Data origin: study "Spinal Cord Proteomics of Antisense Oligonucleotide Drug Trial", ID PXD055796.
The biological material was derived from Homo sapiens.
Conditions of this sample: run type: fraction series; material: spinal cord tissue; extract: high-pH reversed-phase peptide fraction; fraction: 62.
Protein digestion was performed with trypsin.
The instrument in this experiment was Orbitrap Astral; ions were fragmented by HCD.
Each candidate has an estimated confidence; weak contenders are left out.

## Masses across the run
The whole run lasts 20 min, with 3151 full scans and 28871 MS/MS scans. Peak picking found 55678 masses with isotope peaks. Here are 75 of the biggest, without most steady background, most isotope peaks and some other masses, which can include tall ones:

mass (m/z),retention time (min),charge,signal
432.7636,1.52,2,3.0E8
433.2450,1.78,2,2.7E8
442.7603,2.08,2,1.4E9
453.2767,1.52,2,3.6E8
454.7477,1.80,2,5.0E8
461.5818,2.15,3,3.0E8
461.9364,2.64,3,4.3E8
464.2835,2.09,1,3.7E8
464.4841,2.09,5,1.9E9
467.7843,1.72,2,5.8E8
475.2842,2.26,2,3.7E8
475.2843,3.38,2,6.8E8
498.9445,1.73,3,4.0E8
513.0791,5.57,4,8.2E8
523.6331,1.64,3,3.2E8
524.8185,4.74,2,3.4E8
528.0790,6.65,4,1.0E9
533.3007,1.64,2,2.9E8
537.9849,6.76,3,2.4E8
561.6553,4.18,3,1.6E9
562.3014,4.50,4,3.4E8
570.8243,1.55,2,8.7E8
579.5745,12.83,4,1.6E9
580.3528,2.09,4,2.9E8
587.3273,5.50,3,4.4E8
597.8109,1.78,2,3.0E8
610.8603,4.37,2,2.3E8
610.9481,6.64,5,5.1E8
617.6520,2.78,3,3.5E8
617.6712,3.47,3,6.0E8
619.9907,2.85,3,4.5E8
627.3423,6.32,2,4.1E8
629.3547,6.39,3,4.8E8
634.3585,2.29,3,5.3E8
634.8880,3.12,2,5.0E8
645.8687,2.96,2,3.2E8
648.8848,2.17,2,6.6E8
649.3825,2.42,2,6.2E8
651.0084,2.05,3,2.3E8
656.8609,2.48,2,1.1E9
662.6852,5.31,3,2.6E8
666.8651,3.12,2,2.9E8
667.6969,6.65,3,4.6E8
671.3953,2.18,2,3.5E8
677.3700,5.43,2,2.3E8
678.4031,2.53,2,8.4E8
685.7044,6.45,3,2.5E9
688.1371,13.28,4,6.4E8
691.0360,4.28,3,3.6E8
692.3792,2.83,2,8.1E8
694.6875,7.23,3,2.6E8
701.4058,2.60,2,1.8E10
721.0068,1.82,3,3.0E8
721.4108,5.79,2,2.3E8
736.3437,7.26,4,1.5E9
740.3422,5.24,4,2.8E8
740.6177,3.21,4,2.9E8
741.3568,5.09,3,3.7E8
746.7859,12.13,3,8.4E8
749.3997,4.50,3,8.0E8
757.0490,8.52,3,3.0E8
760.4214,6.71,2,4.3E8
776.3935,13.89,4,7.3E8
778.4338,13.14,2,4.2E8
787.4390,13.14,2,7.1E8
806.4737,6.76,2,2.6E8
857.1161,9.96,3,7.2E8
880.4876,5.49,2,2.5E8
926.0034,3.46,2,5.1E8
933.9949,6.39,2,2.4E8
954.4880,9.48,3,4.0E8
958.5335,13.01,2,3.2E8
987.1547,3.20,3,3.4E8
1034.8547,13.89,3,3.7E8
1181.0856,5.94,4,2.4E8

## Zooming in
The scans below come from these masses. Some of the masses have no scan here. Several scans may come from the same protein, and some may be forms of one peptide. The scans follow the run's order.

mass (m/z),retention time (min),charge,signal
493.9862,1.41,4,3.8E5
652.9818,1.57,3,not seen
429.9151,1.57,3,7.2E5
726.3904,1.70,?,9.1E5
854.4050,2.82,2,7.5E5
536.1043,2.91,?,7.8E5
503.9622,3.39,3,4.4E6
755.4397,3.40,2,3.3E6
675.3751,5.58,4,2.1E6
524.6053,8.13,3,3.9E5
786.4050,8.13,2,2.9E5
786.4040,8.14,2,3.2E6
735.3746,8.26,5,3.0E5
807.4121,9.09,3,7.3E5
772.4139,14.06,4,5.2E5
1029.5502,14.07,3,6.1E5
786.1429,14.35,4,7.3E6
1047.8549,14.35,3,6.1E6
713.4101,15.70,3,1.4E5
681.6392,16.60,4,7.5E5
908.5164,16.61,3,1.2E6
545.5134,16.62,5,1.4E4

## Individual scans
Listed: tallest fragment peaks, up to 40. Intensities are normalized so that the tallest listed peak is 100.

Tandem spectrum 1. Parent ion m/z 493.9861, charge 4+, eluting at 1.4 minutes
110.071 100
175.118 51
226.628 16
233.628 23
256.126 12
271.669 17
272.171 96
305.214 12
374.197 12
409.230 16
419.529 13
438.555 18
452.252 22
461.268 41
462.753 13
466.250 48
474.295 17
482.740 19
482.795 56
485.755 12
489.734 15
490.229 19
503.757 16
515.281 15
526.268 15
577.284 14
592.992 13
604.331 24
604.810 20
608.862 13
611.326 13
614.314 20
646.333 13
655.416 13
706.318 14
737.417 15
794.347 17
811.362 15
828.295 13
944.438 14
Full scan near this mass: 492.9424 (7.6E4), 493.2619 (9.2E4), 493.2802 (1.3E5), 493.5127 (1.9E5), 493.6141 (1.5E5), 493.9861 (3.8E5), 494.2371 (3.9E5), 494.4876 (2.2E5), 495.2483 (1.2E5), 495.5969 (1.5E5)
Labelled peaks: immonium H 110.071, y1 175.118, y4++ 233.628, y2 272.171, tag ion 305.214, y3 409.230, b1 452.252, y4 466.250, precursor-NH3++++ 489.734, y5-H2O 577.284, b4 737.417, y7-NH3 794.347, y7 811.362
Ranked matches:
  (tmtpro)-M(ox)ATLHC(cam)QESEGHPR (0.99)
From: Junctional adhesion molecule C (JAM3, Q9BX67)

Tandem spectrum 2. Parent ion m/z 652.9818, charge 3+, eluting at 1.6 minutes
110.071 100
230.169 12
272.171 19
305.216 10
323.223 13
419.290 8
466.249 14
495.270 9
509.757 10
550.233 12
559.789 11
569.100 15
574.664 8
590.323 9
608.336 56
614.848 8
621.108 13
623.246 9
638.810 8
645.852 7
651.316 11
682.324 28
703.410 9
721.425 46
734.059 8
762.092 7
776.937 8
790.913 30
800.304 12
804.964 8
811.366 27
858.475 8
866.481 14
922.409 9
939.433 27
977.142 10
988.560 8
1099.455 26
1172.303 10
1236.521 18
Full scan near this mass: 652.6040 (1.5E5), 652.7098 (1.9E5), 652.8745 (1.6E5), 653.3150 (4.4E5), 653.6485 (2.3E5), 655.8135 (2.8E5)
Compared with scan 1, the neutral mass is about 15.99 Da lighter. Shared peaks include scan 1's y2, y4 and y7. Moved by the same mass: scan 1's b4 to 721.425.
Labelled peaks: immonium H 110.071, y2 272.171, y4 466.249, b6++ 509.757, y9++ 550.233, b3-H2O 590.323, b3 608.336, y6 682.324, b4-H2O 703.410, b4 721.425, y7 811.366, b5 858.475, y8-NH3 922.409, y8 939.433, y9 1099.455, y10 1236.521
Ranked matches:
  (tmtpro)-MATLHC(cam)QESEGHPR (0.99)
From: Junctional adhesion molecule C (JAM3, Q9BX67)

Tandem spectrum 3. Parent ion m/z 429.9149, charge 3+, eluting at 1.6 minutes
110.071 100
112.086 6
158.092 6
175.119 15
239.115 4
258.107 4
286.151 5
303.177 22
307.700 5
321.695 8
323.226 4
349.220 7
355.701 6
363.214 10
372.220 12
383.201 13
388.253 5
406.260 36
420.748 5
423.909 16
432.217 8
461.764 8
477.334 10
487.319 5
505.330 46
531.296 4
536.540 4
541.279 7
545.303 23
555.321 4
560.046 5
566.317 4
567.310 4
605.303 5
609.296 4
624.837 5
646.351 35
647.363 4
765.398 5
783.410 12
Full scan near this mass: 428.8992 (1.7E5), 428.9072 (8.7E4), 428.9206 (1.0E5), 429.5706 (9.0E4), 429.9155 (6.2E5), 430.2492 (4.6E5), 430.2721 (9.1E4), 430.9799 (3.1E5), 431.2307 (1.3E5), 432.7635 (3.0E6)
Labelled peaks: immonium H 110.071, immonium R-NH3 112.086, y1-NH3 158.092, y1 175.119, internal-HT 239.115, internal-EQ 258.107, y2-NH3 286.151, y2 303.177, b3++ 321.695, b4-H2O++ 363.214, b4++ 372.220, y6-H2O++ 383.201, b1 406.260, precursor-H2O+++ 423.909, y3 432.217, a2 477.334, b2-H2O 487.319, b2 505.330, y4 545.303, y5 646.351, y6-H2O 765.398, y6 783.410
Ranked matches:
  (tmtpro)-TVHTLEQR (0.99)
From: Probable E3 ubiquitin-protein ligase HECTD4 (HECTD4, Q9Y4D8)

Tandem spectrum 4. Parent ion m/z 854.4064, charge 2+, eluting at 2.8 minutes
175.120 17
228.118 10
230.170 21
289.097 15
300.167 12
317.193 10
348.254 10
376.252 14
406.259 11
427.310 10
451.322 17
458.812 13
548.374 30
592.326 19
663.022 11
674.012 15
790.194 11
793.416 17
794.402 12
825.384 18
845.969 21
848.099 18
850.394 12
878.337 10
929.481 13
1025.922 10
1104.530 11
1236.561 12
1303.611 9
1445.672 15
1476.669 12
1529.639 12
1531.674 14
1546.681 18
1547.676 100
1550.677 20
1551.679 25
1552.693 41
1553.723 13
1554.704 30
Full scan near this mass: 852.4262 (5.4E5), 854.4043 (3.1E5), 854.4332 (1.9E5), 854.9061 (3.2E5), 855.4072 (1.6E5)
Labelled peaks: y1 175.120, y3-NH3 300.167, y3 317.193, a1 348.254, b1 376.252, b3 592.326
Ranked matches:
  (tmtpro)-ASENSYFC(cam)QAAR (0.90)
From: Probable E3 ubiquitin-protein ligase HECTD4 (HECTD4, Q9Y4D8)

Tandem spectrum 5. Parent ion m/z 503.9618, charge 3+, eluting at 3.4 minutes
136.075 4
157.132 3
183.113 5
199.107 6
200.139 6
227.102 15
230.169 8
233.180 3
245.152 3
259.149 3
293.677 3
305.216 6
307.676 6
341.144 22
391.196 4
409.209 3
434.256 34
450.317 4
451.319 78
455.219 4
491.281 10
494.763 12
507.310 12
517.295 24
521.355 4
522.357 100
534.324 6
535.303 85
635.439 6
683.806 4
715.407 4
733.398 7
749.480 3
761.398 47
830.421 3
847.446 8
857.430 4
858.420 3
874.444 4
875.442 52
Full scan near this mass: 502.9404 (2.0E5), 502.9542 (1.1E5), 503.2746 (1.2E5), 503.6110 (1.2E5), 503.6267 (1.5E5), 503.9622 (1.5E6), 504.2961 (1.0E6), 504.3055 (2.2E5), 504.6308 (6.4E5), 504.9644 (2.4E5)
Labelled peaks: internal-TP 199.107, internal-PE 227.102, tag ion 305.216, internal-PEN 341.144, b1 434.256, y1 451.319, a2 507.310, b2-H2O 517.295, y2 522.357, b2 535.303, y3 635.439, a4 733.398, y4 749.480, b4 761.398, a5 847.446, b5-H2O 857.430, b5-NH3 858.420, b5 875.442
Ranked matches:
  (tmtpro)-ETPENLAK(tmtpro) (0.99)
From: Phenylalanine--tRNA ligase beta subunit (FARSB, Q9NSD9)

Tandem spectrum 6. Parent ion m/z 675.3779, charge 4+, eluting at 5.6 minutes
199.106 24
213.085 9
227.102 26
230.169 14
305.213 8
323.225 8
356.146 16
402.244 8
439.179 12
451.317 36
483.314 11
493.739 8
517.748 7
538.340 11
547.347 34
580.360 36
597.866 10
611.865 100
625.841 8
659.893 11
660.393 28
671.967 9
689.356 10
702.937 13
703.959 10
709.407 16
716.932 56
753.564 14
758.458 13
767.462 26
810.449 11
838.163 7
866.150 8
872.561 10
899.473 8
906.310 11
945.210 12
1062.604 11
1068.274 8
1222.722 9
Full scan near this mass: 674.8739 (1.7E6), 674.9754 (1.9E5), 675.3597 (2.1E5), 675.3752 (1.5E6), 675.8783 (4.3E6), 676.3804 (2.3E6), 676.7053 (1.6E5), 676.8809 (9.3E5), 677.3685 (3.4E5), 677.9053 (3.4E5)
Labelled peaks: internal-TP 199.106, internal-EP 227.102, tag ion 305.213, internal-PEE 356.146, y1 451.317, b3++ 483.314, b5-H2O++ 538.340, b5++ 547.347, y2 580.360, b6++ 611.865, b7++ 660.393, y3 709.407, b8++ 716.932, b9-H2O++ 758.458, b9++ 767.462, y4 810.449, b6 1222.722
Ranked matches:
  (tmtpro)-K(tmtpro)IDGAEPLTPEETEEK(tmtpro) (0.99)
From: SWI/SNF-related matrix-associated actin-dependent regulator of chromatin subfamily A member 1 (SMARCA1, P28370)

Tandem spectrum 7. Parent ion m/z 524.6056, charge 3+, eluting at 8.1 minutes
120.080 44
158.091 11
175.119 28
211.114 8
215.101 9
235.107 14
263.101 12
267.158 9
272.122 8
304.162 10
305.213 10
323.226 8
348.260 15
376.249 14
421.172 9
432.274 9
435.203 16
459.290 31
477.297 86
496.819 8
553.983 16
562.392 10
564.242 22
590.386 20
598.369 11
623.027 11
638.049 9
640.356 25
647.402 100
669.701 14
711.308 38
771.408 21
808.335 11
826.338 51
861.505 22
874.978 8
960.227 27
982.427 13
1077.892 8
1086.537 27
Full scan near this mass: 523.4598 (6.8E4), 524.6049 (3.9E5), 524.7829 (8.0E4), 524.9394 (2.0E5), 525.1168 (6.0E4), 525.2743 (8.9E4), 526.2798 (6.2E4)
Labelled peaks: immonium F 120.080, y1-NH3 158.091, y1 175.119, internal-VD 215.101, internal-DF-CO 235.107, internal-DF 263.101, internal-GVD 272.122, y2 304.162, tag ion 305.213, a1 348.260, b1 376.249, y3 435.203, b2-H2O 459.290, b2 477.297, a3 562.392, y4 564.242, b3 590.386, b4 647.402, y5 711.308, y6-H2O 808.335, y6 826.338, b6 861.505, y8 982.427
Ranked matches:
  (tmtpro)-ATIGVDFEMER (0.99)
From: Ras-related protein Rab-34 (RAB34, Q9BZG1)

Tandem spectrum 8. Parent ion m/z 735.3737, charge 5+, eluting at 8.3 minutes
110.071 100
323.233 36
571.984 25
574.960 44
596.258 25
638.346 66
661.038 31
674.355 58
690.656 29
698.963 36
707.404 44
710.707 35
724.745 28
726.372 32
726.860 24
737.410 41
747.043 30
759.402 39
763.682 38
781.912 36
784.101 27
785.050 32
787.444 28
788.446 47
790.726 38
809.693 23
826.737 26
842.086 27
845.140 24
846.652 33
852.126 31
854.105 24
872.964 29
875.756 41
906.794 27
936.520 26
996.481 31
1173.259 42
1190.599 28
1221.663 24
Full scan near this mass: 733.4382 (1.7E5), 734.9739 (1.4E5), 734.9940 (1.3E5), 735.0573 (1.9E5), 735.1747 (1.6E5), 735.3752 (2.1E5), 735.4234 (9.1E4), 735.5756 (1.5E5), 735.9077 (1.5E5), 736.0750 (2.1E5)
Labelled peaks: immonium H 110.071, b3 638.346, y6 674.355, b4 737.410, b17+++ 747.043, y7 787.444, y7 isotope 788.446, y10 1190.599
Ranked matches:
  (tmtpro)-DFAVLEDHTLAHSLQEQEIEHHLASNVQR selected as M+2 (0.50)
From: Coiled-coil domain-containing protein 50 (CCDC50, Q8IVM0), if the peptide is right

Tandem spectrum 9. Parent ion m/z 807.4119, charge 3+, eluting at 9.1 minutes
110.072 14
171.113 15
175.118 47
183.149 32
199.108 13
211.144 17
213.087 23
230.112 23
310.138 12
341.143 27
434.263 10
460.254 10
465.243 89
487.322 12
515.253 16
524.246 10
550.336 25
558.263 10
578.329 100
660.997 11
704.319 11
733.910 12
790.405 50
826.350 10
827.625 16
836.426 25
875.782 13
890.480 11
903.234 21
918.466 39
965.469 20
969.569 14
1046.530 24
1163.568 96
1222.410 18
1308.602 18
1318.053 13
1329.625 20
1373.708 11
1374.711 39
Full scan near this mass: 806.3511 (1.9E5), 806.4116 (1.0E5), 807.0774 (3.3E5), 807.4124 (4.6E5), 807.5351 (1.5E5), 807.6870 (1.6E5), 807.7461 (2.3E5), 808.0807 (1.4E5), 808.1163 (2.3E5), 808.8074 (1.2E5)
Labelled peaks: internal-VA 171.113, y1 175.118, internal-LP-CO 183.149, internal-PT 199.108, internal-LP 211.144, internal-PD 213.087, internal-PDQ 341.143, y4 460.254, b1 465.243, a2 550.336, b2 578.329, b4 790.405, y7 836.426, b5 918.466, y8 965.469, b6 1046.530, y10 1163.568, y12 1373.708, y12 isotope 1374.711
Ranked matches:
  (tmtpro)-C(cam)LPDQQPIPTETFQVADR selected as M+1 (0.99)
From: Semaphorin-7A (SEMA7A, O75326)

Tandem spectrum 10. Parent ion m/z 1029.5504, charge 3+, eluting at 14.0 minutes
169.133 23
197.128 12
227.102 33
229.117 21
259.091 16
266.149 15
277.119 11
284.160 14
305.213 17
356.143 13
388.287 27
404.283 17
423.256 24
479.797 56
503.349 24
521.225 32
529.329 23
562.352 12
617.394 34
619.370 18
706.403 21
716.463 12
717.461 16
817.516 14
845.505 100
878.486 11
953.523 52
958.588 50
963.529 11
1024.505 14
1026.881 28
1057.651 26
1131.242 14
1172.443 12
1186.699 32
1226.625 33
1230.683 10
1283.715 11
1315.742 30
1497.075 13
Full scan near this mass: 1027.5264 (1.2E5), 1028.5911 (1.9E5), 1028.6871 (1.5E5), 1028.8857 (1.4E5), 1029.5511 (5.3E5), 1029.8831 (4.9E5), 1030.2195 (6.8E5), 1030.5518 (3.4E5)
Labelled peaks: internal-PV-CO 169.133, internal-PV 197.128, internal-EP 227.102, internal-VE 229.117, internal-EE 259.091, internal-PVS-H2O 266.149, y2-H2O 277.119, internal-PVS 284.160, tag ion 305.213, internal-EEP 356.143, b1 404.283, b2 503.349, y4 521.225, internal-EK(tmtpro) 562.352, b3 617.394, internal-GEK(tmtpro) 619.370, internal-SGEK(tmtpro) 706.403, b4 716.463, b5 845.505, y5 953.523, b6 958.588, b7 1057.651, b8 1186.699, y8 1226.625, b18++ 1283.715, b9 1315.742
Ranked matches:
  (tmtpro)-VVNVEIVEEPVSYVSGEK(tmtpro)PEEF (0.99)
From: Synemin (SYNM, O15061)

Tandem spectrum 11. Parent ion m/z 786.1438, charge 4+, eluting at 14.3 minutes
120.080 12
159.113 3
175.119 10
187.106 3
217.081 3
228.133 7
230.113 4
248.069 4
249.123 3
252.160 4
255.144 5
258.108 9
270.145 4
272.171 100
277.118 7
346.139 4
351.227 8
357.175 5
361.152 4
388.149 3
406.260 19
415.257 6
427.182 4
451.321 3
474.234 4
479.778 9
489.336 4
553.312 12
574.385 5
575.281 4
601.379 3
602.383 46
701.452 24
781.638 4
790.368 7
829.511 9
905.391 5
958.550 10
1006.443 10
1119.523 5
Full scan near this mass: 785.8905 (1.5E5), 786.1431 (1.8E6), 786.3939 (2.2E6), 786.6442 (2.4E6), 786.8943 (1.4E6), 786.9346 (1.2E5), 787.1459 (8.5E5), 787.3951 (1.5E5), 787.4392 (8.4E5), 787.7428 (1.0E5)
Labelled peaks: immonium F 120.080, internal-SV-CO 159.113, y1 175.119, internal-SV 187.106, internal-ES 217.081, internal-VQ 228.133, internal-QT 230.113, internal-SC(cam) 248.069, internal-EF-CO 249.123, y2-NH3 255.144, internal-QE 258.108, y2 272.171, internal-EF 277.118, internal-VQE 357.175, internal-LSC(cam) 361.152, b1 406.260, y4 474.234, a3 574.385, y5 575.281, b3 602.383, b4 701.452, precursor-H2O++++ 781.638, y7 790.368, b5 829.511, y8 905.391, b6 958.550, y9 1006.443, y10 1119.523
Ranked matches:
  (tmtpro)-TPVVQEFESVELSC(cam)IITDSQTSDPR (0.99)
From: Junctional adhesion molecule C (JAM3, Q9BX67)

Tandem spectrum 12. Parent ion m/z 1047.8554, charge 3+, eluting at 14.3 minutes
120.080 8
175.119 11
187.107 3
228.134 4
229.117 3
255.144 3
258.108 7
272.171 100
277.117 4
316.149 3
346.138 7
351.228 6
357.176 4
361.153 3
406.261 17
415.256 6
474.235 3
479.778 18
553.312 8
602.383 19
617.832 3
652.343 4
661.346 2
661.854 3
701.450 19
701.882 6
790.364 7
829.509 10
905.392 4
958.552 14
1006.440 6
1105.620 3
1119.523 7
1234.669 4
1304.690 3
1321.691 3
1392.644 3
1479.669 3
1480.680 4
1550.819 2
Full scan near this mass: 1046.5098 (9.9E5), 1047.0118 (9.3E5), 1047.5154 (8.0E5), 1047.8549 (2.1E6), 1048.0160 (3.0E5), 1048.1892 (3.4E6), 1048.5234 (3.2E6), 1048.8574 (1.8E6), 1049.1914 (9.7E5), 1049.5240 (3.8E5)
The same neutral mass as scan 11, in a different charge state and at about the same time. Shared peaks include scan 11's b5, b6, y1, y2, y7, y8, y9 and y10.
Labelled peaks: immonium F 120.080, y1 175.119, internal-SV 187.107, internal-VQ 228.134, internal-VE 229.117, y2-NH3 255.144, internal-QE 258.108, y2 272.171, internal-EF 277.117, internal-ESV 316.149, internal-VQE 357.176, internal-LSC(cam) 361.153, b1 406.261, internal-LSC(cam)I 474.235, b3 602.383, b4 701.450, y7 790.364, b5 829.509, y8 905.392, b6 958.552, y9 1006.440, b7 1105.620, y10 1119.523, b8 1234.669, b9 1321.691, y12 1392.644, y13 1479.669, y13 isotope 1480.680
Ranked matches:
  (tmtpro)-TPVVQEFESVELSC(cam)IITDSQTSDPR (0.99)
From: Junctional adhesion molecule C (JAM3, Q9BX67)

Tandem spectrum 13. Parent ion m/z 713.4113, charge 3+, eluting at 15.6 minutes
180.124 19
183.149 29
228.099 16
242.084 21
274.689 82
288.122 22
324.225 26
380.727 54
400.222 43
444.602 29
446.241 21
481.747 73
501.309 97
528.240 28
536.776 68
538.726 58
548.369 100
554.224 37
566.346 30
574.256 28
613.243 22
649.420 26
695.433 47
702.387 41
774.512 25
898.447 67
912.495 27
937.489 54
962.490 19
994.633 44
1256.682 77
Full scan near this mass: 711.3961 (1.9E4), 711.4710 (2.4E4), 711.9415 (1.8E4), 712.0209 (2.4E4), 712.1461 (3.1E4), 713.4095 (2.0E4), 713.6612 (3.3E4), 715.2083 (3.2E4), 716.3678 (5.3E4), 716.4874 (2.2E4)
Labelled peaks: y2++ 274.689, y2 548.369, y3 649.420, b5 962.490
Ranked matches:
  (tmtpro)-SYFPYLMAVLTPK(tmtpro) (0.90)
From: Thiol S-methyltransferase TMT1B (TMT1B, Q6UX53)

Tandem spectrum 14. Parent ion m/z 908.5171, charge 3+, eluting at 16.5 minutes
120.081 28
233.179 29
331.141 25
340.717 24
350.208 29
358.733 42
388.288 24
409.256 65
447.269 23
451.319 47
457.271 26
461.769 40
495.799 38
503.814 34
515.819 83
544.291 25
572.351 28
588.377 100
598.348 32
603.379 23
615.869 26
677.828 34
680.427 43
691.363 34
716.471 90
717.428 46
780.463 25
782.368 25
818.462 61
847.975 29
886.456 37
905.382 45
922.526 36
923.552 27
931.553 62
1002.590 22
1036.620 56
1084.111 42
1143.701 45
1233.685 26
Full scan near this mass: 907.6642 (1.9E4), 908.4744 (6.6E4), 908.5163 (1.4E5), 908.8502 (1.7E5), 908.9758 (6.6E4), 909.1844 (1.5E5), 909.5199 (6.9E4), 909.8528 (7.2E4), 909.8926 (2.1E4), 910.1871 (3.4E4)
Labelled peaks: immonium F 120.081, y3-H2O++ 350.208, y1 451.319, y5-H2O++ 457.271, y2 588.377, b3 603.379, b4 716.471, y3 717.428, y4 818.462, b6 931.553, y6 1002.590, b8 1143.701
Ranked matches:
  (tmtpro)-QLGITNVLSLFC(cam)AALTEHK(tmtpro) (0.99)
From: Myotubularin-related protein 5 (SBF1, O95248)

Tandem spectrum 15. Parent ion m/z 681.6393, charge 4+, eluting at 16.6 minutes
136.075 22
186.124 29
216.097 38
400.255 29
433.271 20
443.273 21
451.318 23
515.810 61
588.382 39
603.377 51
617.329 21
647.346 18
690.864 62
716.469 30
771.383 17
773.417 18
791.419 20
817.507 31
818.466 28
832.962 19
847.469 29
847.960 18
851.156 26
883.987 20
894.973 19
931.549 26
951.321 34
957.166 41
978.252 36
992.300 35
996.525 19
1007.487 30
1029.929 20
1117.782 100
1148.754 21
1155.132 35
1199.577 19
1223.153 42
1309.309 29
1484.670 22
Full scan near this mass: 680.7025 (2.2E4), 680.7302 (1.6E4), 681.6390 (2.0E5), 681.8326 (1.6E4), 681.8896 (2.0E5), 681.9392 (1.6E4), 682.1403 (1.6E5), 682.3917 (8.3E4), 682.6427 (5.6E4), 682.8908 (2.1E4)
Same neutral mass as scan 14, at another charge and at about the same time. The peaks in common include that scan's b3, b6, y1, y2 and y4.
Labelled peaks: b1 433.271, y1 451.318, y2 588.382, b3 603.377, y8++ 617.329, y9++ 690.864, b5 817.507, y4 818.466, y12++ 847.469, b6 931.549
Ranked matches:
  (tmtpro)-QLGITNVLSLFC(cam)AALTEHK(tmtpro) (0.99)
From: Myotubularin-related protein 5 (SBF1, O95248)

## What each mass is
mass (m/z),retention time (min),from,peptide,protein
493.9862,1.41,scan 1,(tmtpro)-M(ox)ATLHC(cam)QESEGHPR,JAM3
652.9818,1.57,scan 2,(tmtpro)-MATLHC(cam)QESEGHPR,JAM3
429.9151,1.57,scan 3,(tmtpro)-TVHTLEQR,HECTD4
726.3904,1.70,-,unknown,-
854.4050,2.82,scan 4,(tmtpro)-ASENSYFC(cam)QAAR,HECTD4
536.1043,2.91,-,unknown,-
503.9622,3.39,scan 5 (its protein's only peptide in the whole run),(tmtpro)-ETPENLAK(tmtpro),FARSB (rests on one peptide)
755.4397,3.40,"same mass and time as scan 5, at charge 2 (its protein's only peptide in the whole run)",(tmtpro)-ETPENLAK(tmtpro),FARSB (rests on one peptide)
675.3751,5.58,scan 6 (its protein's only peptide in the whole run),(tmtpro)-K(tmtpro)IDGAEPLTPEETEEK(tmtpro),SMARCA1 (rests on one peptide)
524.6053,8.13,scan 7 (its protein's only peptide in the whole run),(tmtpro)-ATIGVDFEMER,RAB34 (rests on one peptide)
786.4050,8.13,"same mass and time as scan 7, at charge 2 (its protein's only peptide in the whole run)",(tmtpro)-ATIGVDFEMER,RAB34 (rests on one peptide)
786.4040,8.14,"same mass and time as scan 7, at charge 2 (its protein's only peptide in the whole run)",(tmtpro)-ATIGVDFEMER,RAB34 (rests on one peptide)
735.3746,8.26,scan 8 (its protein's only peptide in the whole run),(tmtpro)-DFAVLEDHTLAHSLQEQEIEHHLASNVQR selected as M+2 (uncertain),"CCDC50, if the peptide is right (rests on one peptide)"
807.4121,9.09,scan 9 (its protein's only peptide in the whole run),(tmtpro)-C(cam)LPDQQPIPTETFQVADR selected as M+1,SEMA7A (rests on one peptide)
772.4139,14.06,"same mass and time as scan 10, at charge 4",(tmtpro)-VVNVEIVEEPVSYVSGEK(tmtpro)PEEF,SYNM
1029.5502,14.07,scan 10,(tmtpro)-VVNVEIVEEPVSYVSGEK(tmtpro)PEEF,SYNM
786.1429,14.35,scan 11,(tmtpro)-TPVVQEFESVELSC(cam)IITDSQTSDPR,JAM3
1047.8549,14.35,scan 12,(tmtpro)-TPVVQEFESVELSC(cam)IITDSQTSDPR,JAM3
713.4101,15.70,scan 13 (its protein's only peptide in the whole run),(tmtpro)-SYFPYLMAVLTPK(tmtpro),TMT1B (rests on one peptide)
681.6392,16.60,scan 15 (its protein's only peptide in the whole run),(tmtpro)-QLGITNVLSLFC(cam)AALTEHK(tmtpro),SBF1 (rests on one peptide)
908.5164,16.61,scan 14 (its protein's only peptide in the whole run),(tmtpro)-QLGITNVLSLFC(cam)AALTEHK(tmtpro),SBF1 (rests on one peptide)
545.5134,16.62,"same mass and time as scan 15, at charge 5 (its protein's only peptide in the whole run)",(tmtpro)-QLGITNVLSLFC(cam)AALTEHK(tmtpro),SBF1 (rests on one peptide)

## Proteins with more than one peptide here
- Scans 1, 2, 11 and 12: 2 peptides of Junctional adhesion molecule C (JAM3, Q9BX67). These scans cover residues 40-64 and 155-168 of its 310 residues.
- Scans 3 and 4: 2 peptides of Probable E3 ubiquitin-protein ligase HECTD4 (HECTD4, Q9Y4D8). These scans cover residues 2762-2769 and 3600-3611 of its 3996 residues.